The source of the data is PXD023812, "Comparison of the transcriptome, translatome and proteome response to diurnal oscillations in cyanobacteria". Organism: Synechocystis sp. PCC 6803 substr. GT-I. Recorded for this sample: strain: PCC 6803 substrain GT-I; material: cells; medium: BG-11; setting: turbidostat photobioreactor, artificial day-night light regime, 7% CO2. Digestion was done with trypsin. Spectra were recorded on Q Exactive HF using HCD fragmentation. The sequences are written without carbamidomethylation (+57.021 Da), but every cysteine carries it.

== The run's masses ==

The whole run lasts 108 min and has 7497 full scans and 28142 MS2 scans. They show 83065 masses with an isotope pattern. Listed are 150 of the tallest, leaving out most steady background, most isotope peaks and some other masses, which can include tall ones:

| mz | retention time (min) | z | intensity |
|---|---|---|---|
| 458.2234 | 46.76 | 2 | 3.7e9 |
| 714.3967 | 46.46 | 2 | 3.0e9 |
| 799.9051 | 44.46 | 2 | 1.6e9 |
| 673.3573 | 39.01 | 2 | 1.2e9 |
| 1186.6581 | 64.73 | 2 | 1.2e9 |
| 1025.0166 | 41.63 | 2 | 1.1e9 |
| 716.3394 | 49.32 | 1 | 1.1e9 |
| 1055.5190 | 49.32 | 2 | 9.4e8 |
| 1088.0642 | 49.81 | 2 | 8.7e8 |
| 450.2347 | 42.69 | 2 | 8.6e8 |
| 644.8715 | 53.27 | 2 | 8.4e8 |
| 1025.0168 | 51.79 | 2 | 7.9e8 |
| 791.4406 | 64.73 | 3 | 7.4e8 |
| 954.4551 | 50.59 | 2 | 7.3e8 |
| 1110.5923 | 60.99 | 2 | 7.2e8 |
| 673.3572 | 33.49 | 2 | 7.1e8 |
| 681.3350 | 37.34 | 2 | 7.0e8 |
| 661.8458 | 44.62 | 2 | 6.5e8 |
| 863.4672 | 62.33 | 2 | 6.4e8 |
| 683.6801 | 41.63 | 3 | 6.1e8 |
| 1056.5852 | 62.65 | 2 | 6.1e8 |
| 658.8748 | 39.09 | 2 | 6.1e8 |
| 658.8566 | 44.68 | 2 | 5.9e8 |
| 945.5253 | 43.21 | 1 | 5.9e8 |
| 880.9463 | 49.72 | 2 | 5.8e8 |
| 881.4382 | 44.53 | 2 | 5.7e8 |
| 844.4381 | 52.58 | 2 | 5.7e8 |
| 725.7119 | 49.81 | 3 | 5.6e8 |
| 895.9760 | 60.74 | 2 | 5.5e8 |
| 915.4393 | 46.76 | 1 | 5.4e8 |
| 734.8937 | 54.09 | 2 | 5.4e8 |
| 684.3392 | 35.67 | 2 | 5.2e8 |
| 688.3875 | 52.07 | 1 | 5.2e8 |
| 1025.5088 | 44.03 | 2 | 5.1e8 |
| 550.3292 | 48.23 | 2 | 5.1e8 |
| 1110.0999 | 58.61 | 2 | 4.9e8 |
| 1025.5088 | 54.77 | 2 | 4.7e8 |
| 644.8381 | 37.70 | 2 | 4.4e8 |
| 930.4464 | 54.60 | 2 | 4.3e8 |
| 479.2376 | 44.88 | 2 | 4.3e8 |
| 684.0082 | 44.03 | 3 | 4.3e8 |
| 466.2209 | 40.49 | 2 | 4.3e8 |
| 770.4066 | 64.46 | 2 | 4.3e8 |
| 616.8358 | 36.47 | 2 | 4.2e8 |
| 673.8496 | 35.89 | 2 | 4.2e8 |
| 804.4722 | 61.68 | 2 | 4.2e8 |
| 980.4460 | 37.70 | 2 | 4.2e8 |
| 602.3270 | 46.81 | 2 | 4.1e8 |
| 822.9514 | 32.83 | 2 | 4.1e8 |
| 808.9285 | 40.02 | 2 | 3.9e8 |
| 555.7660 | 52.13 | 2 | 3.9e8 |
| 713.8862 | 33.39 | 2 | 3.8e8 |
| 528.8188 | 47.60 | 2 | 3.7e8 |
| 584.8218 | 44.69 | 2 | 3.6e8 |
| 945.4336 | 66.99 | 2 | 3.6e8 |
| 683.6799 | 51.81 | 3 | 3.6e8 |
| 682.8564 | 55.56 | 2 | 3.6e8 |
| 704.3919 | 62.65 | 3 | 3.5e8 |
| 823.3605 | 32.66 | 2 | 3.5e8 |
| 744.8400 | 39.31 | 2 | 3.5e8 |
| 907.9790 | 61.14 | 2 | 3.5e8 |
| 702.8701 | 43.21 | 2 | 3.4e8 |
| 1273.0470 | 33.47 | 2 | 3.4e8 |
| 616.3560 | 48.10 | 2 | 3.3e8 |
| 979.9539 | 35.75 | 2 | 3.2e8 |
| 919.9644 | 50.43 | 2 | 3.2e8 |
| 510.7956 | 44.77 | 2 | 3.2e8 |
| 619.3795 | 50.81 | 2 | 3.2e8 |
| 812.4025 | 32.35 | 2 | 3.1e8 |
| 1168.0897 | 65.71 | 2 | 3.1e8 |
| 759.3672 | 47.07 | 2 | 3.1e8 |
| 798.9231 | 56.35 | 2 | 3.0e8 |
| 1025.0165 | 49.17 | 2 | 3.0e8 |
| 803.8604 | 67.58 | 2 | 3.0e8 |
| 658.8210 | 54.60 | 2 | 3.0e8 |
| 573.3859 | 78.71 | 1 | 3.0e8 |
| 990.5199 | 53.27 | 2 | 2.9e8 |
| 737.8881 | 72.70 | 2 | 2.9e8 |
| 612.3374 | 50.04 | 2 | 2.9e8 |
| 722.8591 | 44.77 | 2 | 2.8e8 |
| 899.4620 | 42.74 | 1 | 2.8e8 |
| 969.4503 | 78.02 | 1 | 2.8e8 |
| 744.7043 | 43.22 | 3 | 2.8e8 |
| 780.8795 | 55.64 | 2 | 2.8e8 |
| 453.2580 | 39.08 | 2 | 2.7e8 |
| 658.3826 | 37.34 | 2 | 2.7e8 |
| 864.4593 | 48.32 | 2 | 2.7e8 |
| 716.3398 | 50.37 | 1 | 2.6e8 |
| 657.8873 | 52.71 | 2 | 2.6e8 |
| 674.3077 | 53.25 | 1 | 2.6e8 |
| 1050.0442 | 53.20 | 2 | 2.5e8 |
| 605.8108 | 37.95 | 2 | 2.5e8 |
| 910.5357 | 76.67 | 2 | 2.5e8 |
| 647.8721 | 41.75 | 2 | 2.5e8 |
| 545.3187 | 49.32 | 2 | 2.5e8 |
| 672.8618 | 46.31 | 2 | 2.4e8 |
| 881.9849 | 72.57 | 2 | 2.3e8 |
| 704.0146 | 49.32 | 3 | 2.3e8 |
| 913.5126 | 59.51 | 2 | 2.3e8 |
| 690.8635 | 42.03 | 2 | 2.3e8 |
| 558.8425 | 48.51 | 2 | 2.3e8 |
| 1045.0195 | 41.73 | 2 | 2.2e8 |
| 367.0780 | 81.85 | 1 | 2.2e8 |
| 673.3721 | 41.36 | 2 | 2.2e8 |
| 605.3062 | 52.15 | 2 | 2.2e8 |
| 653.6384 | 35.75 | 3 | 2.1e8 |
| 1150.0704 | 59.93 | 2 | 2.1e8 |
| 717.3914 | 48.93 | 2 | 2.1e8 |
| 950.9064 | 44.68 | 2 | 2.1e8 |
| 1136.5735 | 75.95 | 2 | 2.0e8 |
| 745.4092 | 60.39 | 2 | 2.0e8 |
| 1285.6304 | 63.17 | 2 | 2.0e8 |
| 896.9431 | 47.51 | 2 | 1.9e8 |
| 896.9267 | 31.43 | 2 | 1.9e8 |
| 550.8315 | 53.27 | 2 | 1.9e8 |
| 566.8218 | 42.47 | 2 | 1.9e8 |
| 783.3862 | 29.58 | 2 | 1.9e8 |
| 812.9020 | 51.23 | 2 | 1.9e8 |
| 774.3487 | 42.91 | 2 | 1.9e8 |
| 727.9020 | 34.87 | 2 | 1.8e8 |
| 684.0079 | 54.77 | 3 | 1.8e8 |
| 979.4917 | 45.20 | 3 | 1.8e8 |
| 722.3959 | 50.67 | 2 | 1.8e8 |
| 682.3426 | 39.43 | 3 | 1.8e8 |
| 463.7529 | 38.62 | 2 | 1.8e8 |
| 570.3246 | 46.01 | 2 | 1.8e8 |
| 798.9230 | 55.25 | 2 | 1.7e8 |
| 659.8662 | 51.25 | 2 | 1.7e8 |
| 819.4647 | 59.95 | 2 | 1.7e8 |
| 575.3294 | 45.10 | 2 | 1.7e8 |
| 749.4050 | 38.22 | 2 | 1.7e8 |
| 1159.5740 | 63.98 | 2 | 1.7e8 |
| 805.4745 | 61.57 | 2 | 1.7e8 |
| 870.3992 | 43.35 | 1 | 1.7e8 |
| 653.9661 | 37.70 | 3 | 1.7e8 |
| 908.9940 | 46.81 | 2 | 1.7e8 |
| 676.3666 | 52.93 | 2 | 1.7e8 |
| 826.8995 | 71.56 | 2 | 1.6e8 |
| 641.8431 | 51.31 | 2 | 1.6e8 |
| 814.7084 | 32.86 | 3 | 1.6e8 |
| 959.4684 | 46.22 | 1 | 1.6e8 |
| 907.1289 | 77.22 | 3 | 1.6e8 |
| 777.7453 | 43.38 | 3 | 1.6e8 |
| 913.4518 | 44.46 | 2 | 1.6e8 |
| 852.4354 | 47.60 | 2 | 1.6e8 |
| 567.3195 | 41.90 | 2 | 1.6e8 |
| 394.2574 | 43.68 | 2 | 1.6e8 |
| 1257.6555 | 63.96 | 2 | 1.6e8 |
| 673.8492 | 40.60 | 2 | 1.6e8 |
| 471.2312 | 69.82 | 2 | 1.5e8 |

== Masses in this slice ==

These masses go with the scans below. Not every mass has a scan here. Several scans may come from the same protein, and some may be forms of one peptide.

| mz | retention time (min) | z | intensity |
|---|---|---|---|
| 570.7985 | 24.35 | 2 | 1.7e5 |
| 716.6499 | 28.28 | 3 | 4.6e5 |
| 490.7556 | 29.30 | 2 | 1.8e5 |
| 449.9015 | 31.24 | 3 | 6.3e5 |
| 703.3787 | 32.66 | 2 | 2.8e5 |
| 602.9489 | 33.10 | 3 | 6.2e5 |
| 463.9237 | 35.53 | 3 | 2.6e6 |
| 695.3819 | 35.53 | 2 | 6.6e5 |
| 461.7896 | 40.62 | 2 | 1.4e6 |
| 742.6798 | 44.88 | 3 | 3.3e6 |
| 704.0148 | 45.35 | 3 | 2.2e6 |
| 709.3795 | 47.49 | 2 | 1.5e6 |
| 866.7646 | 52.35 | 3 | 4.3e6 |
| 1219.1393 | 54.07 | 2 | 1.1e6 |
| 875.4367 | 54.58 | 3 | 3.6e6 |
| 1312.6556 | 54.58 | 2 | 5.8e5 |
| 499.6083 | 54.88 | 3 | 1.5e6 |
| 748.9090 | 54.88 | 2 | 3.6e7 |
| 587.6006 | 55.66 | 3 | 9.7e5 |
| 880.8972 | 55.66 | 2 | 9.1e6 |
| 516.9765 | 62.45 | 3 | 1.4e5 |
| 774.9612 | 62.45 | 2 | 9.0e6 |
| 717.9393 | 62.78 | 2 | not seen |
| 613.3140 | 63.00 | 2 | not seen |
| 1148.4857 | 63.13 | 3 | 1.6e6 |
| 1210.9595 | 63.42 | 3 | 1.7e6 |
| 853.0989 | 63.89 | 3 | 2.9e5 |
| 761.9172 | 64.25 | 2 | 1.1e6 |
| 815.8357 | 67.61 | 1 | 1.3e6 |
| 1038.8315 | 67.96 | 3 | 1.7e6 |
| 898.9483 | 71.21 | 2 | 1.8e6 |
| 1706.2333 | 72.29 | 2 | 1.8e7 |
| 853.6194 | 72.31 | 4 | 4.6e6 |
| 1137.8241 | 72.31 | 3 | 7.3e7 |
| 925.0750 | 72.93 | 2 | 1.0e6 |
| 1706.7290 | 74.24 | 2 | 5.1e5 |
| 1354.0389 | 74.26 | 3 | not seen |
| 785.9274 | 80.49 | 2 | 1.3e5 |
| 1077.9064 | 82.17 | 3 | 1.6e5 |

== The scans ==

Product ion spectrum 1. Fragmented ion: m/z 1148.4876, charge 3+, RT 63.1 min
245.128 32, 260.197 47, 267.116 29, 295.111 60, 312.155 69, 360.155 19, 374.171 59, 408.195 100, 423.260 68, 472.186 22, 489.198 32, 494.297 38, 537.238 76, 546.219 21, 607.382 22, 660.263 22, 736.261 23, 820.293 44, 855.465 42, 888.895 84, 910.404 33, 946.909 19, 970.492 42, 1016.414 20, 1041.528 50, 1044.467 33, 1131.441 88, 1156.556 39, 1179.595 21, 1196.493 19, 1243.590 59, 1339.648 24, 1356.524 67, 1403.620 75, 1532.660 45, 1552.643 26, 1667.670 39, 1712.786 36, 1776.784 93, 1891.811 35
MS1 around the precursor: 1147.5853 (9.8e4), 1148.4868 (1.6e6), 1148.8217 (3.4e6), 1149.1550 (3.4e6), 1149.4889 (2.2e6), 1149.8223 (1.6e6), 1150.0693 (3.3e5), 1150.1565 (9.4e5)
Top candidate: M(+15.99)FIEPEFGDNCPVDPFECSDADTM(+15.99)LAYLK (secure)
Fragment assignments: 245.128 = int. PF, 260.197 = y2, 267.116 = a2, 295.111 = b2, 312.155 = int. PVD, 360.155 = int. DPF, 374.171 = int. PEF, 408.195 = b3, 423.260 = y3, 472.186 = int. CPVD, 489.198 = int. DPFE, 494.297 = y4, 537.238 = b4, 546.219 = int. PEFGD, 607.382 = y5, 660.263 = int. PEFGDN, 736.261 = int. PFECSD, 855.465 = y7, 888.895 = y15++, 910.404 = b7, 970.492 = y8, 1041.528 = y9, 1044.467 = y18++, 1156.556 = y10, 1179.595 = y11-CH4SO, 1196.493 = b10, 1243.590 = y11, 1356.524 = b11, 1403.620 = y12, 1532.660 = y13, 1552.643 = b13, 1667.670 = b14, 1712.786 = y15-CH4SO, 1776.784 = y15, 1891.811 = y16

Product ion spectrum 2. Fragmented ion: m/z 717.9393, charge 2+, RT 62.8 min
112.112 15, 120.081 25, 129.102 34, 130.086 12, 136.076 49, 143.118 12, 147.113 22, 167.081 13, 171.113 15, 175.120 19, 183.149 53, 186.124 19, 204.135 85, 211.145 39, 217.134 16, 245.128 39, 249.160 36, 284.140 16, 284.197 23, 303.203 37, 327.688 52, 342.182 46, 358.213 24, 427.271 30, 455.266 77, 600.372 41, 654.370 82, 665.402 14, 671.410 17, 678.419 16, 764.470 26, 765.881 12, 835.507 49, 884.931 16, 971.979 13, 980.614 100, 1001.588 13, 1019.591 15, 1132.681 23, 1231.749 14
Top candidate: PPFLPLVAPSLVGK (secure)
Fragment assignments: 120.081 = imm(F), 129.102 = y1-H2O, 130.086 = y1-NH3, 143.118 = int. VA-CO, 147.113 = y1, 171.113 = int. VA, 183.149 = int. LP-CO, 186.124 = y2-H2O, 204.135 = y2, 211.145 = int. LP, 217.134 = int. PF-CO, 245.128 = int. PF, 284.197 = int. LVA, 303.203 = y3, 342.182 = b3, 358.213 = int. PFL, 427.271 = a4, 455.266 = b4, 600.372 = y6, 665.402 = b6, 671.410 = y7, 764.470 = b7, 835.507 = b8, 980.614 = y10, 1001.588 = b10-H2O, 1019.591 = b10, 1132.681 = b11, 1231.749 = b12

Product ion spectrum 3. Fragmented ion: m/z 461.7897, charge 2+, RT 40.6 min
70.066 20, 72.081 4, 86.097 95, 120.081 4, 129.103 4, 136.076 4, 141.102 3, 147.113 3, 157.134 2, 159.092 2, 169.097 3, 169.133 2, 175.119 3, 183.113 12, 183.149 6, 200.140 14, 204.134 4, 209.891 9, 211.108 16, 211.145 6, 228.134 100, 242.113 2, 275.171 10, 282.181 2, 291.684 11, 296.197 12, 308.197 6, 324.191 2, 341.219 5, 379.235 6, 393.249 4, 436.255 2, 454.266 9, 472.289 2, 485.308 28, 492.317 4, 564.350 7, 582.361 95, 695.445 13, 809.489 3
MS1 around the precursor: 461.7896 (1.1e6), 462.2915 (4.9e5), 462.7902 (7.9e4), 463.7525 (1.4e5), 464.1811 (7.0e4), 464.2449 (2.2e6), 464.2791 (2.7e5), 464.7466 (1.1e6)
Top candidate: LNLPPIAGK (secure)
Fragment assignments: 70.066 = imm(P), 86.097 = imm(L/I), 129.103 = y1-H2O, 147.113 = y1, 183.149 = int. LP-CO, 200.140 = a2, 204.134 = y2, 211.108 = b2-NH3, 211.145 = int. LP, 228.134 = b2, 275.171 = y3, 282.181 = int. PIA, 291.684 = y6++, 308.197 = int. LPP, 324.191 = b3-NH3, 341.219 = b3, 379.235 = int. PPIA, 436.255 = int. PPIAG, 485.308 = y5, 582.361 = y6, 695.445 = y7, 809.489 = y8

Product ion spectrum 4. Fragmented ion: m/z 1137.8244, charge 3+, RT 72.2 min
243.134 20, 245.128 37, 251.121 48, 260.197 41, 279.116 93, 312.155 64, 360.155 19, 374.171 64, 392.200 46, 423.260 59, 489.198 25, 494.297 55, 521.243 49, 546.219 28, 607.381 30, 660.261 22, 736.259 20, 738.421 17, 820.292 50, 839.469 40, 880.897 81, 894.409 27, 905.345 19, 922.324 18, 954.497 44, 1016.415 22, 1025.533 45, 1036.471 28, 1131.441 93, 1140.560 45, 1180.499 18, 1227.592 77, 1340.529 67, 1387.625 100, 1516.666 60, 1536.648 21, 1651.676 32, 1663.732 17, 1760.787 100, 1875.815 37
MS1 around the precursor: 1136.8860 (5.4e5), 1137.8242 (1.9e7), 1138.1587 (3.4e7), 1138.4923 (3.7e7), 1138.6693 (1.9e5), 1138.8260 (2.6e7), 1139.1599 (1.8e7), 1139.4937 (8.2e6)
Relative to scan 1, the neutral mass is about 31.99 Da lighter. Shared peaks include that scan's y2, y3, y4 and y5.
Top candidate: MFIEPEFGDNCPVDPFECSDADTMLAYLK (secure)
Fragment assignments: 243.134 = int. IE, 245.128 = int. PF, 251.121 = a2, 260.197 = y2, 279.116 = b2, 312.155 = int. PVD, 360.155 = int. DPF, 374.171 = int. PEF, 392.200 = b3, 423.260 = y3, 489.198 = int. DPFE, 494.297 = y4, 521.243 = b4, 546.219 = int. PEFGD, 607.381 = y5, 660.261 = int. PEFGDN, 736.259 = int. PFECSD, 738.421 = y6, 839.469 = y7, 880.897 = y15++, 894.409 = b7, 954.497 = y8, 1025.533 = y9, 1036.471 = y18++, 1140.560 = y10, 1180.499 = b10, 1227.592 = y11, 1340.529 = b11, 1387.625 = y12, 1516.666 = y13, 1536.648 = b13, 1651.676 = b14, 1663.732 = y14, 1760.787 = y15, 1875.815 = y16

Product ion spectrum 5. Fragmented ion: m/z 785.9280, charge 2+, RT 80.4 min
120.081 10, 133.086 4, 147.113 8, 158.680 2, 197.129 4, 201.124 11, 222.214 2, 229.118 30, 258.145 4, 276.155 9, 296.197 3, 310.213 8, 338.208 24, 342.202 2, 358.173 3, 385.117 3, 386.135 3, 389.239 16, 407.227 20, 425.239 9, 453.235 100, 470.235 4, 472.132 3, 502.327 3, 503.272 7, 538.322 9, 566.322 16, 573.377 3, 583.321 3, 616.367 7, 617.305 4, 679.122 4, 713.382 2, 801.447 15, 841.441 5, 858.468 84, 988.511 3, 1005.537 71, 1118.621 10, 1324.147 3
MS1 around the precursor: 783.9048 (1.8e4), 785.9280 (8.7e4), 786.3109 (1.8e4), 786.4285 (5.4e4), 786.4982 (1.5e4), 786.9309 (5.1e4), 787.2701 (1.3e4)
Top candidate: (-17.03)-QLLDLFGGQNLLEK (secure)
Fragment assignments: 120.081 = imm(F), 147.113 = y1, 197.129 = a2, 201.124 = int. LD-CO, 229.118 = int. LD, 258.145 = y2-H2O, 276.155 = y2, 310.213 = a3, 338.208 = b3, 342.202 = int. LLD, 389.239 = y3, 425.239 = a4, 453.235 = b4, 502.327 = y4, 503.272 = y9++, 538.322 = a5, 566.322 = b5, 616.367 = y5, 713.382 = b6, 801.447 = y7, 841.441 = y8-NH3, 858.468 = y8, 988.511 = y9-NH3, 1005.537 = y9, 1118.621 = y10

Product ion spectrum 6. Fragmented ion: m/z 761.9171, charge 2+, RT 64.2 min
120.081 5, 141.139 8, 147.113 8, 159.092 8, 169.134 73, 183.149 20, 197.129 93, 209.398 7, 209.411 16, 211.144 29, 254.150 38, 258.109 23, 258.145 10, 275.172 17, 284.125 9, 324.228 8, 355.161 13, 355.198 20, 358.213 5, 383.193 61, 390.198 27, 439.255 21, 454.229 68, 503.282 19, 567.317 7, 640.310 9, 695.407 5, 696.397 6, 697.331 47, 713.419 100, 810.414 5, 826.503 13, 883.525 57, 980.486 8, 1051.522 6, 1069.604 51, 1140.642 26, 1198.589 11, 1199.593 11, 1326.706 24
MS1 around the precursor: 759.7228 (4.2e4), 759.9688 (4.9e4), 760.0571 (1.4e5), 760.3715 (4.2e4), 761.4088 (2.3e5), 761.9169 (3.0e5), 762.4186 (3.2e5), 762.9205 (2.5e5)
Top candidate: (+26.02)-VAGEAWGLPLIDQK (probable)
Fragment assignments: 147.113 = y1, 159.092 = imm(W), 169.134 = a2, 183.149 = int. LP-CO, 197.129 = b2, 211.144 = int. LP, 254.150 = b3, 258.109 = int. AGE, 258.145 = y2-NH3, 275.172 = y2, 324.228 = int. LPL, 355.198 = a4, 383.193 = b4, 390.198 = y3, 439.255 = int. PLID, 454.229 = b5, 503.282 = y4, 567.317 = int. PLIDQ, 640.310 = b6, 695.407 = y6-H2O, 696.397 = y6-NH3, 697.331 = b7, 713.419 = y6, 810.414 = b8, 826.503 = y7, 883.525 = y8, 1069.604 = y9, 1140.642 = y10, 1326.706 = y12

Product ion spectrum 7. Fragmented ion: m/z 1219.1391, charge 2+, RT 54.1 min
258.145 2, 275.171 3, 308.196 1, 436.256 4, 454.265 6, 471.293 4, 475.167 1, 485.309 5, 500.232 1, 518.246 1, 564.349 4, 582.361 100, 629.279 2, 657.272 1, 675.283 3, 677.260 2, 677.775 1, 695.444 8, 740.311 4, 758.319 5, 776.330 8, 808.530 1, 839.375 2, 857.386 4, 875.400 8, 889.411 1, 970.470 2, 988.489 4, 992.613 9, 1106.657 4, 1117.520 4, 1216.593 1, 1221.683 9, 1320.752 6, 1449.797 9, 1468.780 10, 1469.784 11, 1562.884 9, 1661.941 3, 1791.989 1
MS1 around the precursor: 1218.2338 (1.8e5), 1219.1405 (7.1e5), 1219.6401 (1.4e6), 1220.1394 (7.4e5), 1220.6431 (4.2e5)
Top candidate: VTTTDEEVIEVDNPSLLPPIQK (secure)
Fragment assignments: 258.145 = y2-NH3, 275.171 = y2, 308.196 = int. LPP, 436.256 = int. PPIQ, 475.167 = int. TDEE, 485.309 = y4, 500.232 = b5-H2O, 518.246 = b5, 582.361 = y5, 629.279 = b6-H2O, 695.444 = y6, 758.319 = b7-H2O, 776.330 = b7, 808.530 = y7, 857.386 = b8-H2O, 875.400 = b8, 970.470 = b9-H2O, 988.489 = b9, 992.613 = y9, 1106.657 = y10, 1117.520 = b10, 1216.593 = b11, 1221.683 = y11, 1320.752 = y12, 1449.797 = y13, 1562.884 = y14, 1661.941 = y15

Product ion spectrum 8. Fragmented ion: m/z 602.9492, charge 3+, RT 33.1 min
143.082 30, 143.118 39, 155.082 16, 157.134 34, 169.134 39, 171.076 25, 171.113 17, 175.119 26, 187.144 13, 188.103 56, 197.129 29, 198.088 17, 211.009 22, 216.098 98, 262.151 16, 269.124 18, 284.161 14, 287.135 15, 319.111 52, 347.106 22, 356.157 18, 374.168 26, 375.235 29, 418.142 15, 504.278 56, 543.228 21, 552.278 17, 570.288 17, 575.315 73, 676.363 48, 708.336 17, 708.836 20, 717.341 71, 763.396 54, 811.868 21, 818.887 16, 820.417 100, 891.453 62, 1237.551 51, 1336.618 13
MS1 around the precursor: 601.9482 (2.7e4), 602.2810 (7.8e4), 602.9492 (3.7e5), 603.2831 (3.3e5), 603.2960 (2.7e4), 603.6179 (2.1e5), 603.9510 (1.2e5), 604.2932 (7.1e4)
Top candidate: unassigned

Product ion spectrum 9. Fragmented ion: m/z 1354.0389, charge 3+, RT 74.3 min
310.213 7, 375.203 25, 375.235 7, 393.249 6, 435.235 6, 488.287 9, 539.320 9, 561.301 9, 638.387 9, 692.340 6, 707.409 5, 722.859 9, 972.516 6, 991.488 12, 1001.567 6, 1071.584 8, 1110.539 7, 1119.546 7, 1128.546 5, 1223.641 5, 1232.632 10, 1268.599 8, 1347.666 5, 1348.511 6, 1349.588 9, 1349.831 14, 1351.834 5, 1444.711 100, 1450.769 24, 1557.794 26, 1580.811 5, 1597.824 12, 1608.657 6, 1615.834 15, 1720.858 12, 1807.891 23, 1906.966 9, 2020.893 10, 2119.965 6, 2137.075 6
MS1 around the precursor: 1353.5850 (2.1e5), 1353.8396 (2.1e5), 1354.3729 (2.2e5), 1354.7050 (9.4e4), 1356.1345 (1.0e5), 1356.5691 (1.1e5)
Top candidate: FVQIPTSQAVNTESIPVITQVSYLPDLQGELMGEISR (probable)
Fragment assignments: 310.213 = int. IPV, 375.203 = b3, 375.235 = y3, 488.287 = b4, 539.320 = int. PVITQ, 561.301 = y5, 638.387 = int. PVITQV, 692.340 = y6, 722.859 = y13++, 972.516 = b9, 991.488 = y9, 1071.584 = b10, 1119.546 = y10, 1232.632 = y11, 1347.666 = y12, 1444.711 = y13, 1557.794 = y14, 1597.824 = b15-H2O, 1615.834 = b15, 1720.858 = y15, 1807.891 = y16, 1906.966 = y17

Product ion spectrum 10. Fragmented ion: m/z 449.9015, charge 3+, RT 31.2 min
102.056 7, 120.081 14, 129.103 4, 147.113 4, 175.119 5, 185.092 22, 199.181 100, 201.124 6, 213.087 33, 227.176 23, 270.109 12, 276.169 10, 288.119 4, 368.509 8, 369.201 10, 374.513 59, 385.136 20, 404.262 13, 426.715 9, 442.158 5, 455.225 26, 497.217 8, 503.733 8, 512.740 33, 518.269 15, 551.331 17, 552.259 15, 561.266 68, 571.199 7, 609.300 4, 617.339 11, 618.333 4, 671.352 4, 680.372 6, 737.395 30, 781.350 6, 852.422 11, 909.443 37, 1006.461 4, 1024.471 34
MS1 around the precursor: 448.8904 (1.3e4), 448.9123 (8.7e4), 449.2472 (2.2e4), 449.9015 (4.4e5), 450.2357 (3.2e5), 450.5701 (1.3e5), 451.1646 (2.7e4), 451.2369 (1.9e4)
Top candidate: LLPDGN(+0.98)GEFTRK (secure)
Fragment assignments: 102.056 = imm(E), 120.081 = imm(F), 129.103 = y1-H2O, 147.113 = y1, 185.092 = int. PD-CO, 199.181 = a2, 213.087 = int. PD, 227.176 = b2, 270.109 = int. PDG, 276.169 = y4++, 369.201 = y6++, 374.513 = y10+++, 385.136 = int. PDGN(+0.98), 404.262 = y3, 426.715 = y7++, 442.158 = int. PDGN(+0.98)G, 455.225 = y8++, 503.733 = y9-H2O++, 512.740 = y9++, 551.331 = y4, 552.259 = y10-H2O++, 561.266 = y10++, 571.199 = int. PDGN(+0.98)GE, 609.300 = y11-NH3++, 680.372 = y5, 737.395 = y6, 852.422 = y7, 909.443 = y8, 1006.461 = y9-H2O, 1024.471 = y9

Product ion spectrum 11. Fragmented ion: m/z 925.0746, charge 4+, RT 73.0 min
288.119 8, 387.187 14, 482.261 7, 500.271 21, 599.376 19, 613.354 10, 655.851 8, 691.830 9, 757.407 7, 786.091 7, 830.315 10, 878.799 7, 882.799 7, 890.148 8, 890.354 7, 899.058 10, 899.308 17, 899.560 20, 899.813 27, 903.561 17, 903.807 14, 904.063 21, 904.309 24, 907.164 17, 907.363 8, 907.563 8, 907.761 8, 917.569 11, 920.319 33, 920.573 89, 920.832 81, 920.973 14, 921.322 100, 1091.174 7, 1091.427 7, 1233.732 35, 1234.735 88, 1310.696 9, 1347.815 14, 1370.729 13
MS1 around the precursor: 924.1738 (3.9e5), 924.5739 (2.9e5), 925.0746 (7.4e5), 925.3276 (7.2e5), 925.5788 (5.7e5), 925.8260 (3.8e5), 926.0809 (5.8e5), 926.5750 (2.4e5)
Top candidate: no peptide assigned

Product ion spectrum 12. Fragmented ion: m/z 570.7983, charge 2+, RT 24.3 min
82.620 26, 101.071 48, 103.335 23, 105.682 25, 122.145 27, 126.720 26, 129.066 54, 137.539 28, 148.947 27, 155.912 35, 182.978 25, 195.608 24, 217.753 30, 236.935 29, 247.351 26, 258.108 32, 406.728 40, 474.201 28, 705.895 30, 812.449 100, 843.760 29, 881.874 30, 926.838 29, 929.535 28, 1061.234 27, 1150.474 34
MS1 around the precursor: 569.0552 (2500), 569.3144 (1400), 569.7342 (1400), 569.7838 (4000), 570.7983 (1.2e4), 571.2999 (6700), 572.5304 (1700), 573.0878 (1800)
Top candidate: GAEAPGVSEPVK (probable)
Fragment assignments: 101.071 = a2, 129.066 = b2, 258.108 = b3, 406.728 = y8++, 812.449 = y8

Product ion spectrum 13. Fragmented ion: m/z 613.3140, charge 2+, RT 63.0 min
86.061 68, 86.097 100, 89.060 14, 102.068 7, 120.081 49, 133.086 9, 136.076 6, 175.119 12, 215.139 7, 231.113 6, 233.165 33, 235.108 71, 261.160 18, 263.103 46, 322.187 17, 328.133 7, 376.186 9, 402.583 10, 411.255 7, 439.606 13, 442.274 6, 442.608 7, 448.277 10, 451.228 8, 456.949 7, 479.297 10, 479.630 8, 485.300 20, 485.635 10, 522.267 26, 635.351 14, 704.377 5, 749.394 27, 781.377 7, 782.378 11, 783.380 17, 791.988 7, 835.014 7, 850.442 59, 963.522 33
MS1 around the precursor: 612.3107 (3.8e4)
Top candidate: DFLTNLAEFR (secure)
Fragment assignments: 86.097 = imm(L/I), 120.081 = imm(F), 175.119 = y1, 215.139 = int. LT, 233.165 = int. FL-CO, 235.108 = a2, 261.160 = int. FL, 263.103 = b2, 322.187 = y2, 376.186 = b3, 451.228 = y3, 522.267 = y4, 635.351 = y5, 749.394 = y6, 850.442 = y7, 963.522 = y8

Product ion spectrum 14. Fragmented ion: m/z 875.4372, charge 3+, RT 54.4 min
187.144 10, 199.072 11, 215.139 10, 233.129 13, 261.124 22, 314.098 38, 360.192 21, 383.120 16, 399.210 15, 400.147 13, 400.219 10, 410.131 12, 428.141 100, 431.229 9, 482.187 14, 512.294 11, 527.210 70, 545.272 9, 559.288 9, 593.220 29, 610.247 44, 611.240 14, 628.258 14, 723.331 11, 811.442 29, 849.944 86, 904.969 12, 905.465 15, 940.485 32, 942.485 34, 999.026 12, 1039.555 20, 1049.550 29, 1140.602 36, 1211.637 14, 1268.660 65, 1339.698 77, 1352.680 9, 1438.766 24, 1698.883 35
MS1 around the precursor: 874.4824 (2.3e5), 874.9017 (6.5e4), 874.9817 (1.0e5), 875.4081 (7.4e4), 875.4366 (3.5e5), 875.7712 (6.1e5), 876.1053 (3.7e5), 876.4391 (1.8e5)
Top candidate: (+26.02)-DGDNVTIGQPYVAGATVEGEILSHR (probable)
Fragment assignments: 187.144 = int. TI-CO, 199.072 = b2, 215.139 = int. TI, 233.129 = int. PY-CO, 261.124 = int. PY, 314.098 = b3, 360.192 = int. PYV, 399.210 = y3, 400.147 = a4, 400.219 = int. TIGQ, 410.131 = b4-H2O, 428.141 = b4, 431.229 = int. PYVA, 512.294 = y4, 527.210 = b5, 559.288 = int. PYVAGA, 610.247 = b6-H2O, 628.258 = b6, 723.331 = b7-H2O, 811.442 = y7, 849.944 = y16++, 904.969 = y17-H2O++, 905.465 = y17-NH3++, 940.485 = y8, 942.485 = y18++, 999.026 = y19++, 1039.555 = y9, 1049.550 = y20++, 1140.602 = y10, 1211.637 = y11, 1268.660 = y12, 1339.698 = y13, 1438.766 = y14, 1698.883 = y16

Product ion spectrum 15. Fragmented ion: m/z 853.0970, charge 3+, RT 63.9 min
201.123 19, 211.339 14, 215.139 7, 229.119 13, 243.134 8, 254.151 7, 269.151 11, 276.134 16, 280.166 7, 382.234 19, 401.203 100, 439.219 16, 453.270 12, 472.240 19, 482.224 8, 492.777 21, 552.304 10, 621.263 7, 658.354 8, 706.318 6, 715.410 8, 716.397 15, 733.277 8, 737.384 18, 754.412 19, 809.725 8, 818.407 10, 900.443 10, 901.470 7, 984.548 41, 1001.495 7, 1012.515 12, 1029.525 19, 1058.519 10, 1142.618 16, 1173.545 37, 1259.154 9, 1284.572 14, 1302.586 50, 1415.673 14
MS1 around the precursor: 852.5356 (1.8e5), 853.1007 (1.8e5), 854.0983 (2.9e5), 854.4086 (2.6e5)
Top candidate: EVLNQGLFQIIEN(+0.98)GTYNAIYEK (secure)
Fragment assignments: 201.123 = a2, 215.139 = int. IE-CO, 229.119 = b2, 243.134 = int. IE, 276.134 = int. FQ, 439.219 = y3, 552.304 = y4, 737.384 = y6, 754.412 = b7, 900.443 = y7, 1001.495 = y8, 1012.515 = b9-NH3, 1058.519 = y9, 1142.618 = b10, 1173.545 = y10, 1284.572 = y11-H2O, 1302.586 = y11, 1415.673 = y12

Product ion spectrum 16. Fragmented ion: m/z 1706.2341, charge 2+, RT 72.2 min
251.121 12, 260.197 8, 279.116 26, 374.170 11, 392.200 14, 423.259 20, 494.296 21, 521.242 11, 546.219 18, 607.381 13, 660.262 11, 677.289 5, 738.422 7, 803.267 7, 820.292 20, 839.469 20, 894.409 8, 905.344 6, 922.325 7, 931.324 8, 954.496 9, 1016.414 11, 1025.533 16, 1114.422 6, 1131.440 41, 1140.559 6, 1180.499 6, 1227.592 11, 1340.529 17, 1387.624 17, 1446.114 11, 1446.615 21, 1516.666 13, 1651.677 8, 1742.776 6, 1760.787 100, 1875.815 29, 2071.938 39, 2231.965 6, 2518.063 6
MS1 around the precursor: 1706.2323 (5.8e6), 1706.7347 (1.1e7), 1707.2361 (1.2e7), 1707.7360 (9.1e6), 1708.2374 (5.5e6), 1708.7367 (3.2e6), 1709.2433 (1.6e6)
The same neutral mass as scan 4, at another charge and at about the same time. The peaks in common include scan 4's y8, y9, y10, y11, y12, y13, y15 and y16.
Top candidate: MFIEPEFGDNCPVDPFECSDADTMLAYLK (secure)
Fragment assignments: 251.121 = a2, 260.197 = y2, 279.116 = b2, 374.170 = int. PEF, 392.200 = b3, 423.259 = y3, 494.296 = y4, 521.242 = b4, 546.219 = int. PEFGD, 607.381 = y5, 660.262 = int. PEFGDN, 738.422 = y6, 839.469 = y7, 894.409 = b7, 954.496 = y8, 1025.533 = y9, 1140.559 = y10, 1180.499 = b10, 1227.592 = y11, 1340.529 = b11, 1387.624 = y12, 1446.114 = y25++, 1446.615 = y25++ isotope, 1516.666 = y13, 1651.677 = b14, 1742.776 = y15-H2O, 1760.787 = y15, 1875.815 = y16, 2071.938 = y18, 2231.965 = y19, 2518.063 = y22

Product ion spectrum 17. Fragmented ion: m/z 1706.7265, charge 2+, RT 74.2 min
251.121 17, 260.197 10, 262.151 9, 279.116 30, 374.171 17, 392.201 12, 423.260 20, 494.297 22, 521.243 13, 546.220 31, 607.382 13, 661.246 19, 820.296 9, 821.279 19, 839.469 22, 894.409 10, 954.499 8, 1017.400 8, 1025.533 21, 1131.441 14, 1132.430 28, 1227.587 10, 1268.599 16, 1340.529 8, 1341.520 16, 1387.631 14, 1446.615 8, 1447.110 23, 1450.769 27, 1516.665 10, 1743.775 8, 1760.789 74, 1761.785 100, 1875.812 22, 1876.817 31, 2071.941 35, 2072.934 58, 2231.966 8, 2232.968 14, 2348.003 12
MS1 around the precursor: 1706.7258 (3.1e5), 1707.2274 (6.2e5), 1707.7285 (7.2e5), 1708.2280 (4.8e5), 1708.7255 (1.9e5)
Against scan 16, this peptide measures about 0.98 Da heavier. Recurring here: scan 16's y9, y11, y12, y13, y15, y16, y18 and y19. Shifted by that mass, divided by the ion's charge: that scan's b11 to 1341.520, y25++ to 1446.615.
Top candidate: MFIEPEFGDN(+0.98)CPVDPFECSDADTMLAYLK (favoured) / MFIEPEFGDNCPVDPFECSDADTMLAYLK via the M+1 peak (outside chance)
A deamidated peptide is hard to tell from a heavier isotope of the unmodified one.
Fragment assignments (first sequence): 251.121 = a2, 260.197 = y2, 279.116 = b2, 374.171 = int. PEF, 392.201 = b3, 423.260 = y3, 494.297 = y4, 521.243 = b4, 546.220 = int. PEFGD, 607.382 = y5, 661.246 = int. PEFGDN(+0.98), 839.469 = y7, 894.409 = b7, 954.499 = y8, 1025.533 = y9, 1227.587 = y11, 1341.520 = b11, 1387.631 = y12, 1446.615 = y25++, 1447.110 = y25++ isotope, 1516.665 = y13, 1743.775 = y15-NH3, 1760.789 = y15, 1761.785 = y15 isotope, 1875.812 = y16, 1876.817 = y16 isotope, 2071.941 = y18, 2072.934 = y18 isotope, 2231.966 = y19, 2232.968 = y19 isotope

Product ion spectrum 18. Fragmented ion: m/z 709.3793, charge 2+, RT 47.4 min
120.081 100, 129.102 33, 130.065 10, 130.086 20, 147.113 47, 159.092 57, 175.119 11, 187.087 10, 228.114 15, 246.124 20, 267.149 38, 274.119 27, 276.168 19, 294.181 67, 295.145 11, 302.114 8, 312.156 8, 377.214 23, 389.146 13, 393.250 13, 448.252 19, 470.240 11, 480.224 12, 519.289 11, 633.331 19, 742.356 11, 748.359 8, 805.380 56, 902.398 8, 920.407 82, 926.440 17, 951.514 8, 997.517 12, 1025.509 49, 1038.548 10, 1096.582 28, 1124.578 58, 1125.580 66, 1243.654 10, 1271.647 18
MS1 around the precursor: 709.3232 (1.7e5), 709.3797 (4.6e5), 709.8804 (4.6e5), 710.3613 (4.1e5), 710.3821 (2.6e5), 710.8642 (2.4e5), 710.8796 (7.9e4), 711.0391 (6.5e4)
Top candidate: MT(+27.99)PERVPSVVFK (outside chance) / (+27.99)-MTPERVPSVVFK (outside chance)
The fragments leave the site open.
Fragment assignments (first sequence): 120.081 = imm(F), 129.102 = y1-H2O, 130.086 = y1-NH3, 147.113 = y1, 276.168 = y2-H2O, 294.181 = y2, 393.250 = y3, 742.356 = b6, 926.440 = b8, 997.517 = a9, 1025.509 = b9, 1096.582 = a10, 1124.578 = b10, 1125.580 = b10 isotope, 1243.654 = a11, 1271.647 = b11

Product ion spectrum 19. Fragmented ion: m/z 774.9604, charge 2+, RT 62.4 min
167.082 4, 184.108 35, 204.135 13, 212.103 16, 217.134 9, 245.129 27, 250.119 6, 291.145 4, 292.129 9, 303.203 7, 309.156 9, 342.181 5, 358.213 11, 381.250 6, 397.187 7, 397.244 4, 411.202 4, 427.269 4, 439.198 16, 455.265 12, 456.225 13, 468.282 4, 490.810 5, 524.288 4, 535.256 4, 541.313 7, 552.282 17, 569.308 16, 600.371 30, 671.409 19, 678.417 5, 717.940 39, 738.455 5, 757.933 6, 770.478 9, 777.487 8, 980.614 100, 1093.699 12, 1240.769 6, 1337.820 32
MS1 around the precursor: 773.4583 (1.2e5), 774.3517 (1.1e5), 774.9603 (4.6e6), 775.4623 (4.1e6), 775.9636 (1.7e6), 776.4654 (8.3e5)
Relative to scan 2, the neutral mass is about 114.04 Da heavier. Recurring here: scan 2's y2, y3, y6, y7 and y10. Moved by the same mass: that scan's b3 to 456.225 (b4 here), b4 to 569.308 (b5 here).
Top candidate: NPPFLPLVAPSLVGK (secure)
Fragment assignments: 184.108 = a2, 204.135 = y2, 212.103 = b2, 217.134 = int. PF-CO, 245.129 = int. PF, 291.145 = b3-H2O, 292.129 = b3-NH3, 303.203 = y3, 309.156 = b3, 342.181 = int. PPF, 358.213 = int. PFL, 381.250 = int. PLVA, 397.244 = int. PSLV, 439.198 = b4-NH3, 455.265 = int. PPFL, 456.225 = b4, 490.810 = y10++, 541.313 = a5, 552.282 = b5-NH3, 569.308 = b5, 600.371 = y6, 671.409 = y7, 717.940 = y14++, 770.478 = y8, 980.614 = y10, 1093.699 = y11, 1240.769 = y12, 1337.820 = y13

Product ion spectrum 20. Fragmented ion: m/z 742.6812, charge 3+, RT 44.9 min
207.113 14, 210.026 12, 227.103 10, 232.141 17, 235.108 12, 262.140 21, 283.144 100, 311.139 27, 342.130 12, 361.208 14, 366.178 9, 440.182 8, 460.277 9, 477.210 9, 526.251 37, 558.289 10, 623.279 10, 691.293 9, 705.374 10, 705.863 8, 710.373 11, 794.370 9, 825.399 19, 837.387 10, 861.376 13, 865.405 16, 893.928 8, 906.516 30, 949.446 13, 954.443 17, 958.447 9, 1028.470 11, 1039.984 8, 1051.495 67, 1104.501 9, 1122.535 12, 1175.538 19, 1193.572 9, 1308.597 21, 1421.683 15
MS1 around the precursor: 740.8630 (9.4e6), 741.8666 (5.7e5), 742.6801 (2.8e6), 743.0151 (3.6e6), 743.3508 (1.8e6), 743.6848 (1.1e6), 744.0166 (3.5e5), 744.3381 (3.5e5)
Top candidate: FYEIN(+0.98)HLDAAPEDSYVVDK (probable)
Fragment assignments: 227.103 = int. PE, 262.140 = y2, 283.144 = a2, 311.139 = b2, 342.130 = int. PED, 361.208 = y3, 366.178 = int. IN(+0.98)H, 440.182 = b3, 460.277 = y4, 526.251 = y9++, 691.293 = int. PEDSYV, 710.373 = y6, 825.399 = y7, 837.387 = y15++, 893.928 = y16++, 949.446 = y17-H2O++, 954.443 = y8, 958.447 = y17++, 1039.984 = y18++, 1051.495 = y9, 1104.501 = b9, 1122.535 = y10, 1175.538 = b10, 1193.572 = y11, 1308.597 = y12, 1421.683 = y13

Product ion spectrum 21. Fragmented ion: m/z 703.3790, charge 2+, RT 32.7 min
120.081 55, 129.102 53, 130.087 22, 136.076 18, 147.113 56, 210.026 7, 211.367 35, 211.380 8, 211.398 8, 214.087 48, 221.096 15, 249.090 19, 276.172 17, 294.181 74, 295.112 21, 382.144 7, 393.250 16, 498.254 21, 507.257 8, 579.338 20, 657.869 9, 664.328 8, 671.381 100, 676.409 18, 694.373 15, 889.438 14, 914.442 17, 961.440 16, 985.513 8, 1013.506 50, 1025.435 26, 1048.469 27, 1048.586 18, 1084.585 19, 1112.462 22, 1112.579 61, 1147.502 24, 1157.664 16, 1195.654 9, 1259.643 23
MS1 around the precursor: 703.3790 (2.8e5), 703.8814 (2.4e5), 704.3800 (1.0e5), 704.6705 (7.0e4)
Top candidate: M(+15.99)TPERVPSVVFK (secure)
Fragment assignments: 120.081 = imm(F), 129.102 = y1-H2O, 130.087 = y1-NH3, 147.113 = y1, 221.096 = a2, 249.090 = b2, 276.172 = y2-H2O, 294.181 = y2, 393.250 = y3, 498.254 = b9-H2O++, 507.257 = b9++, 579.338 = y10++, 671.381 = parent-CH4SO++, 676.409 = y6, 694.373 = parent-H2O++, 914.442 = b8, 985.513 = a9, 1013.506 = b9, 1048.586 = b10-CH4SO, 1084.585 = a10, 1112.579 = b10, 1157.664 = y10, 1195.654 = b11-CH4SO, 1259.643 = b11

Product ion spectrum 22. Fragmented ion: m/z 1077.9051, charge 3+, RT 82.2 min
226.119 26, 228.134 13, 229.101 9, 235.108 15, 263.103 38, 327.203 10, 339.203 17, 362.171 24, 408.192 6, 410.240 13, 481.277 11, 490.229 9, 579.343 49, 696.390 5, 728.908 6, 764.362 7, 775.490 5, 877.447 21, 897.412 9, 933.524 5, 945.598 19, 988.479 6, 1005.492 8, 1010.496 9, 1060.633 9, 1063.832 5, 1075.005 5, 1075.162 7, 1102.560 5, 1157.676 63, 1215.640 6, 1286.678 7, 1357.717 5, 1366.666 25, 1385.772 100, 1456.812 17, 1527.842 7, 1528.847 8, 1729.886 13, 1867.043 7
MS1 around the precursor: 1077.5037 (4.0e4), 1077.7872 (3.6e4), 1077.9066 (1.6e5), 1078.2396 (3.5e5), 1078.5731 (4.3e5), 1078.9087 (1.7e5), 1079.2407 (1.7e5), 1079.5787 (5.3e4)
Top candidate: DFVQPFYIENLPQLAAPMPN(+0.98)AVTVLTTLK (probable)
Fragment assignments: 226.119 = int. QP, 228.134 = int. VQ, 229.101 = int. PM, 235.108 = a2, 263.103 = b2, 339.203 = int. LPQ, 362.171 = b3, 408.192 = int. PFY, 410.240 = int. PQLA, 481.277 = int. PQLAA, 490.229 = b4, 579.343 = y11++, 728.908 = y14++, 764.362 = int. PFYIEN, 775.490 = y7, 897.412 = b7, 933.524 = y18++, 945.598 = y9, 1010.496 = b8, 1060.633 = y10, 1157.676 = y11, 1366.666 = b11, 1385.772 = y13, 1456.812 = y14, 1527.842 = y15, 1528.847 = y15 isotope

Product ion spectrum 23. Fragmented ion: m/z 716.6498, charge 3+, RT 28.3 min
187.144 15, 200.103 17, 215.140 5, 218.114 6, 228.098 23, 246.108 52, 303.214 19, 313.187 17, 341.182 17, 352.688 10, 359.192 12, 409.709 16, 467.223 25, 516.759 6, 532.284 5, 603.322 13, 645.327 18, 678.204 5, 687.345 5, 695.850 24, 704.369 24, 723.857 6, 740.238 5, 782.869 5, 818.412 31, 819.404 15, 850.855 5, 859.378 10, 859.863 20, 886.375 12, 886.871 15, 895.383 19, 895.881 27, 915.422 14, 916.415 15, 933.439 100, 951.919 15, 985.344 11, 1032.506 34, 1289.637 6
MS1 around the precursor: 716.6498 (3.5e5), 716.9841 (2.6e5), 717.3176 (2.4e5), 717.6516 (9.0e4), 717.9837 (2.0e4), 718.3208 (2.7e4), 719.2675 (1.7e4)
Top candidate: unknown

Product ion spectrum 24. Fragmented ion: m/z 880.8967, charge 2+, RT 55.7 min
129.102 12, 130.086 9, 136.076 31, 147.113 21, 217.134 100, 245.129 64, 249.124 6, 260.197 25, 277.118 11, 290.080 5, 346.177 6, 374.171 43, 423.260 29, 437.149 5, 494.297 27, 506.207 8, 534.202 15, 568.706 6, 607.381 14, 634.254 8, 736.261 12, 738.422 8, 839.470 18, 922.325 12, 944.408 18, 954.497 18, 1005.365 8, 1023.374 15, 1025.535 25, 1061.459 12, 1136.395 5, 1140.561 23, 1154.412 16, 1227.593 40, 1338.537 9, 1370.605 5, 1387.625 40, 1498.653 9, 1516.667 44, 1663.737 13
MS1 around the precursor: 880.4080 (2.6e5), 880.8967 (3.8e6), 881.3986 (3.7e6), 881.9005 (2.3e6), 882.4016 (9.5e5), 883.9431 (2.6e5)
Relative to scan 4, this peptide measures about 1650.67 Da lighter. The peaks in common include that scan's y7, y8, y9, y10, y11, y12, y13 and y14.
Top candidate: PFECSDADTMLAYLK (secure)
Fragment assignments: 129.102 = y1-H2O, 130.086 = y1-NH3, 136.076 = imm(Y), 147.113 = y1, 217.134 = a2, 245.129 = b2, 249.124 = int. FE-CO, 260.197 = y2, 277.118 = int. FE, 290.080 = int. EC, 346.177 = a3, 374.171 = b3, 423.260 = y3, 437.149 = int. FEC, 494.297 = y4, 506.207 = a4, 534.202 = b4, 607.381 = y5, 736.261 = b6, 738.422 = y6, 839.470 = y7, 922.325 = b8, 954.497 = y8, 1005.365 = b9-H2O, 1023.374 = b9, 1025.535 = y9, 1136.395 = b10-H2O, 1140.561 = y10, 1154.412 = b10, 1227.593 = y11, 1338.537 = b12, 1370.605 = y12-NH3, 1387.625 = y12, 1498.653 = y13-H2O, 1516.667 = y13, 1663.737 = y14

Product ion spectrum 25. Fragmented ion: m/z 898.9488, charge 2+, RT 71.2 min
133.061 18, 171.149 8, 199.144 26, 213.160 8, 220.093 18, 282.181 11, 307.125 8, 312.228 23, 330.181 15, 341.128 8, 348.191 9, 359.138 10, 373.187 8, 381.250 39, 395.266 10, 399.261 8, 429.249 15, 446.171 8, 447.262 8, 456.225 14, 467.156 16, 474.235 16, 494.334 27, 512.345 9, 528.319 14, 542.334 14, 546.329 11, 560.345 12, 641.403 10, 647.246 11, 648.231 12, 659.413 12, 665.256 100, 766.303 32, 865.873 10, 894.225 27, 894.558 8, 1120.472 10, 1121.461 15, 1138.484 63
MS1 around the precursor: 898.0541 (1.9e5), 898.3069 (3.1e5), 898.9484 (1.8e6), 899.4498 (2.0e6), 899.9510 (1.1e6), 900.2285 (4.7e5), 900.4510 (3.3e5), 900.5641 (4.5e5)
Top candidate: VVLFSLPGAFTPTCSSN (probable)
Fragment assignments: 133.061 = y1, 171.149 = a2, 199.144 = b2, 213.160 = int. VL, 220.093 = y2, 307.125 = y3, 312.228 = b3, 330.181 = int. LFS-H2O, 341.128 = int. PTC-H2O, 348.191 = int. LFS, 359.138 = int. PTC, 373.187 = int. PGAF, 446.171 = int. PTCS, 447.262 = int. VLFS, 467.156 = y4, 474.235 = int. PGAFT, 528.319 = b5-H2O, 546.329 = b5, 641.403 = b6-H2O, 647.246 = y6-H2O, 648.231 = y6-NH3, 659.413 = b6, 665.256 = y6, 766.303 = y7, 1120.472 = y11-H2O, 1121.461 = y11-NH3, 1138.484 = y11

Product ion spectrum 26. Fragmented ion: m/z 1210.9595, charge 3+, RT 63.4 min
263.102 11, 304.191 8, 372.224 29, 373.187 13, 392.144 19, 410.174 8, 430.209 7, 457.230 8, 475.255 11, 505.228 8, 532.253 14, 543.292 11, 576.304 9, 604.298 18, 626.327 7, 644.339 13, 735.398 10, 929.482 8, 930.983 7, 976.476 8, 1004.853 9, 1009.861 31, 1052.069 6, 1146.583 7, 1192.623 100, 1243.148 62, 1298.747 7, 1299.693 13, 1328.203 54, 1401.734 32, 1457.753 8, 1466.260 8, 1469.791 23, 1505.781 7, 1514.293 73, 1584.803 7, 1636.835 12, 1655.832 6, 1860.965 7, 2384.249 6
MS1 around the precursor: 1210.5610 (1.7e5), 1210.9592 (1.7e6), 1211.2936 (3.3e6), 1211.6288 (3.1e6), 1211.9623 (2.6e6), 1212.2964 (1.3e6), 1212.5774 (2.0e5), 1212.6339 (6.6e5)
Top candidate: LVFDEPQFGITPGQAAVLYDGDRVLGGGIICPQK (probable)
Fragment assignments: 263.102 = int. FD, 372.224 = y3, 373.187 = int. PQF, 392.144 = int. FDE, 430.209 = int. PQFG, 475.255 = b4, 532.253 = y4, 543.292 = int. PQFGI, 576.304 = a5, 604.298 = b5, 644.339 = int. PQFGIT, 735.398 = y14++, 929.482 = y9, 930.983 = y17++, 976.476 = b8, 1146.583 = b10, 1192.623 = y23++, 1243.148 = y24++, 1299.693 = y25++, 1328.203 = y26++, 1401.734 = y27++, 1469.791 = y14, 1505.781 = y29-NH3++, 1514.293 = y29++, 1584.803 = y15, 1860.965 = y17, 2384.249 = y23

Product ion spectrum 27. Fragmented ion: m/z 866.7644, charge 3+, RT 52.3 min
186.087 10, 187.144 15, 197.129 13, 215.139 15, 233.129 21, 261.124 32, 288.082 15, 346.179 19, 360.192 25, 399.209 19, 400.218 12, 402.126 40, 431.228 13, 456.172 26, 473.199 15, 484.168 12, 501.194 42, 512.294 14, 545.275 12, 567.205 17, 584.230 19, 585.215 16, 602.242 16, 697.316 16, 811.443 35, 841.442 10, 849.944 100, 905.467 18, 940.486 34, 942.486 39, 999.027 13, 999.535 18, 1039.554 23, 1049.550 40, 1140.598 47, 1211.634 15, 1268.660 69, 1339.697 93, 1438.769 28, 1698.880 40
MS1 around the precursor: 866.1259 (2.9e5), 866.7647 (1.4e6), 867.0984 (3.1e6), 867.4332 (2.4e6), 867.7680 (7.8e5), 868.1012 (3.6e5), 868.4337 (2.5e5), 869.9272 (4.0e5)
Against scan 14, the neutral mass is about 26.02 Da lighter. Shared peaks include scan 14's y12, y13, y14, y16, y16++, y18++, y19++ and y20++. Moved by the same mass: scan 14's b3 to 288.082, b4 to 402.126, b5 to 501.194, b6 to 602.242.
Top candidate: DGDNVTIGQPYVAGATVEGEILSHR (secure)
Fragment assignments: 186.087 = int. GQ, 187.144 = int. TI-CO, 197.129 = int. TI-H2O, 215.139 = int. TI, 233.129 = int. PY-CO, 261.124 = int. PY, 288.082 = b3, 360.192 = int. PYV, 399.209 = y3, 400.218 = int. TIGQ, 402.126 = b4, 431.228 = int. PYVA, 473.199 = a5, 484.168 = b5-NH3, 501.194 = b5, 512.294 = y4, 584.230 = b6-H2O, 585.215 = b6-NH3, 602.242 = b6, 697.316 = b7-H2O, 811.443 = y7, 849.944 = y16++, 905.467 = y17-NH3++, 940.486 = y8, 942.486 = y18++, 999.027 = y19++, 999.535 = y19++ isotope, 1039.554 = y9, 1049.550 = y20++, 1140.598 = y10, 1211.634 = y11, 1268.660 = y12, 1339.697 = y13, 1438.769 = y14, 1698.880 = y16

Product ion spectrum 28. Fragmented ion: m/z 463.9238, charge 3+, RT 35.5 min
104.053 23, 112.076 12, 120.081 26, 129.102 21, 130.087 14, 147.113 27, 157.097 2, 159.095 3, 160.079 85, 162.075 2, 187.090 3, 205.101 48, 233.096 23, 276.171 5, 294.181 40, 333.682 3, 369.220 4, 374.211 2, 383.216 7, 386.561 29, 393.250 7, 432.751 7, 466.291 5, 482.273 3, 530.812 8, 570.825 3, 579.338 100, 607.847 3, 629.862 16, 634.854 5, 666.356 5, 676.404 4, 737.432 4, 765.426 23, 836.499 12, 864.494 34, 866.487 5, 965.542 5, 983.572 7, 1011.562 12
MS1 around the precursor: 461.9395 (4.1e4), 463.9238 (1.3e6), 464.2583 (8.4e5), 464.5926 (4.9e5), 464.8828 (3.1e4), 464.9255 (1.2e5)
Against scan 21, the neutral mass is about 15.99 Da lighter. The peaks in common include that scan's y1, y2, y3, y6 and y10++. Shifted by that mass: that scan's b2 to 233.096.
Top candidate: MTPERVPSVVFK (secure)
Fragment assignments: 104.053 = imm(M), 120.081 = imm(F), 129.102 = y1-H2O, 130.087 = y1-NH3, 147.113 = y1, 205.101 = a2, 233.096 = b2, 276.171 = y2-H2O, 294.181 = y2, 386.561 = y10+++, 393.250 = y3, 466.291 = y8++, 482.273 = int. PERV, 530.812 = y9++, 570.825 = y10-NH3++, 579.338 = y10++, 629.862 = y11++, 666.356 = int. PERVPS, 676.404 = y6

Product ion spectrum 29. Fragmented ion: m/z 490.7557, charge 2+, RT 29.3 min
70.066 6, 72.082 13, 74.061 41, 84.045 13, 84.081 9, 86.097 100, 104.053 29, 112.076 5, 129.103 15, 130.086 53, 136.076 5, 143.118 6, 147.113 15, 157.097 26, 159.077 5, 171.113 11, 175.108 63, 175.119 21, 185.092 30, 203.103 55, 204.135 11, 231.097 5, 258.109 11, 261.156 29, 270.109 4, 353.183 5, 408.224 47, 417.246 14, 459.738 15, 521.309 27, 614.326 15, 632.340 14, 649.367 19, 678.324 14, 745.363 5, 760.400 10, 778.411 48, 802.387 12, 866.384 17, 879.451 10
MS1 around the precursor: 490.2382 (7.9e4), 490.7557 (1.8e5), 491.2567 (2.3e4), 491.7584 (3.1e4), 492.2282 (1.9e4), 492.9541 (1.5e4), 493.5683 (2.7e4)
Top candidate: TTEQIFGGK (secure)
Fragment assignments: 74.061 = a1, 84.045 = imm(E-H2O), 84.081 = imm(K-NH3), 86.097 = imm(L/I), 129.103 = y1-H2O, 130.086 = y1-NH3, 147.113 = y1, 175.108 = a2, 185.092 = b2-H2O, 203.103 = b2, 204.135 = y2, 231.097 = int. TE, 258.109 = int. EQ, 261.156 = y3, 408.224 = y4, 521.309 = y5, 632.340 = y6-NH3, 649.367 = y6, 760.400 = y7-H2O, 778.411 = y7, 879.451 = y8

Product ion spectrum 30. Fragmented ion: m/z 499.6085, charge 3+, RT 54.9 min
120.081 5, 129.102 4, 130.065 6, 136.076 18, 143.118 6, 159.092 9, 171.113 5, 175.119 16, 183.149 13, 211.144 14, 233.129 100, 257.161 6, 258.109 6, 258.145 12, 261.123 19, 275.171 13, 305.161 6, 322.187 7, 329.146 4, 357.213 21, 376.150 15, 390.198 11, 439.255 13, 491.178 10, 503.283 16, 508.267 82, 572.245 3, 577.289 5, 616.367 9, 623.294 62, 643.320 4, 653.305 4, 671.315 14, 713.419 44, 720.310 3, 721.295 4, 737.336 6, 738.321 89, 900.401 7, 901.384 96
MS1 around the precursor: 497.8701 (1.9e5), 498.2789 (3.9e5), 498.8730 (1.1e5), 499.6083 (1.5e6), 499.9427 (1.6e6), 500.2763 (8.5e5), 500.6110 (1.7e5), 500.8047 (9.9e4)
Compared with scan 6, this peptide measures about 26.02 Da lighter. Recurring here: that scan's y2, y3, y4 and y6. Shifted by that mass: that scan's b2 to 171.113, b7 to 671.315.
Top candidate: VAGEAWGLPLIDQK (secure)
Fragment assignments: 129.102 = y1-H2O, 143.118 = a2, 159.092 = imm(W), 171.113 = b2, 257.161 = y2-H2O, 258.109 = int. AGE, 258.145 = y2-NH3, 275.171 = y2, 329.146 = int. AGEA, 357.213 = y6++, 390.198 = y3, 439.255 = int. PLID, 503.283 = y4, 616.367 = y5, 643.320 = a7, 653.305 = b7-H2O, 671.315 = b7, 713.419 = y6

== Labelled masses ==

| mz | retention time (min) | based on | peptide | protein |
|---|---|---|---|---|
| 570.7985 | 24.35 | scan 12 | GAEAPGVSEPVK | sll1621 |
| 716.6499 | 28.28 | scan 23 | no label | - |
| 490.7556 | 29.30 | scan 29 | TTEQIFGGK | sll1621 |
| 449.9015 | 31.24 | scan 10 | LLPDGN(+0.98)GEFTRK | sll1621 |
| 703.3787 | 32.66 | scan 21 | M(+15.99)TPERVPSVVFK | sll1621 |
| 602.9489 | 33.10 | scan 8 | no label | - |
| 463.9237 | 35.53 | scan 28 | MTPERVPSVVFK | sll1621 |
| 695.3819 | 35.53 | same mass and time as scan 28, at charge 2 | MTPERVPSVVFK | sll1621 |
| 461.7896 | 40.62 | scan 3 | LNLPPIAGK | Slr1535 protein (P73420) |
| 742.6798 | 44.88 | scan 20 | FYEIN(+0.98)HLDAAPEDSYVVDK | rplU |
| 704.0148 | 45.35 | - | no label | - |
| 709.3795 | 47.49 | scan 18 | MT(+27.99)PERVPSVVFK (only a guess) | sll1621, if the peptide is right |
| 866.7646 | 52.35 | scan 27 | DGDNVTIGQPYVAGATVEGEILSHR | rplU |
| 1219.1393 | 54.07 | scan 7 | VTTTDEEVIEVDNPSLLPPIQK | lepA |
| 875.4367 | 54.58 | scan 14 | (+26.02)-DGDNVTIGQPYVAGATVEGEILSHR | rplU |
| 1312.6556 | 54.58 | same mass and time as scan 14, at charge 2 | (+26.02)-DGDNVTIGQPYVAGATVEGEILSHR | rplU |
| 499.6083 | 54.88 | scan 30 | VAGEAWGLPLIDQK | Slr1853 protein (P73604) |
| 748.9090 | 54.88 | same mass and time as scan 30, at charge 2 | VAGEAWGLPLIDQK | Slr1853 protein (P73604) |
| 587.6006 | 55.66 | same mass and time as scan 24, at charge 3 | PFECSDADTMLAYLK | sll1621 |
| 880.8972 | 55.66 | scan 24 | PFECSDADTMLAYLK | sll1621 |
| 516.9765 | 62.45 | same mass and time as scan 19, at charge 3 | NPPFLPLVAPSLVGK | glnH/glnP |
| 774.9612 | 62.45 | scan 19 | NPPFLPLVAPSLVGK | glnH/glnP |
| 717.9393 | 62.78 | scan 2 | PPFLPLVAPSLVGK | glnH/glnP |
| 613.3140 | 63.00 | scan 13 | DFLTNLAEFR | Slr1818 protein (P73706) |
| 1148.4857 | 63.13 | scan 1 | M(+15.99)FIEPEFGDNCPVDPFECSDADTM(+15.99)LAYLK | sll1621 |
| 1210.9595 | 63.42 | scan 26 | LVFDEPQFGITPGQAAVLYDGDRVLGGGIICPQK | mnmA |
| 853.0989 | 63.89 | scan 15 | EVLNQGLFQIIEN(+0.98)GTYNAIYEK | glnH/glnP |
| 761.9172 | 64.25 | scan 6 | (+26.02)-VAGEAWGLPLIDQK | Slr1853 protein (P73604) |
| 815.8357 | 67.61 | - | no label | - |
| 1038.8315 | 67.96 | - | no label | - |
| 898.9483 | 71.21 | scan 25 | VVLFSLPGAFTPTCSSN | sll1621 |
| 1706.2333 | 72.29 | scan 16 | MFIEPEFGDNCPVDPFECSDADTMLAYLK | sll1621 |
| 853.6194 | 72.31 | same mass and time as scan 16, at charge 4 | MFIEPEFGDNCPVDPFECSDADTMLAYLK | sll1621 |
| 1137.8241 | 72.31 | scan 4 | MFIEPEFGDNCPVDPFECSDADTMLAYLK | sll1621 |
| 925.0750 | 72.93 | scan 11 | no label | - |
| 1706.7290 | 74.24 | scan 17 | MFIEPEFGDN(+0.98)CPVDPFECSDADTMLAYLK (uncertain) | sll1621 |
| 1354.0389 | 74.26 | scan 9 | FVQIPTSQAVNTESIPVITQVSYLPDLQGELMGEISR | Sll1151 protein (P73791) |
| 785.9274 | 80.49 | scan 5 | (-17.03)-QLLDLFGGQNLLEK | recN |
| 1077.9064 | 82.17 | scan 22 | DFVQPFYIENLPQLAAPMPN(+0.98)AVTVLTTLK | Slr0458 protein (P74697) |

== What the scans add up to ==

- Scans 1, 4, 10, 12, 16, 17, 21, 24, 25, 28 and 29: 7 peptides of Peroxiredoxin sll1621 (sll1621, P73728). These scans cover residues 1-12, 32-40, 42-58, 103-114 and 145-185 of its 189 residues. Scan 18 may belong here too.
- Scans 2, 15 and 19: 3 peptides of Glutamine-binding periplasmic protein/glutamine transport system permease protein (glnH/glnP, P73544). These scans cover residues 242-263 and 269-283 of its 530 residues.
- Scans 14, 20 and 27: 2 peptides of Large ribosomal subunit protein bL21 (rplU, P74266). These scans cover residues 20-38 and 44-68 of its 124 residues.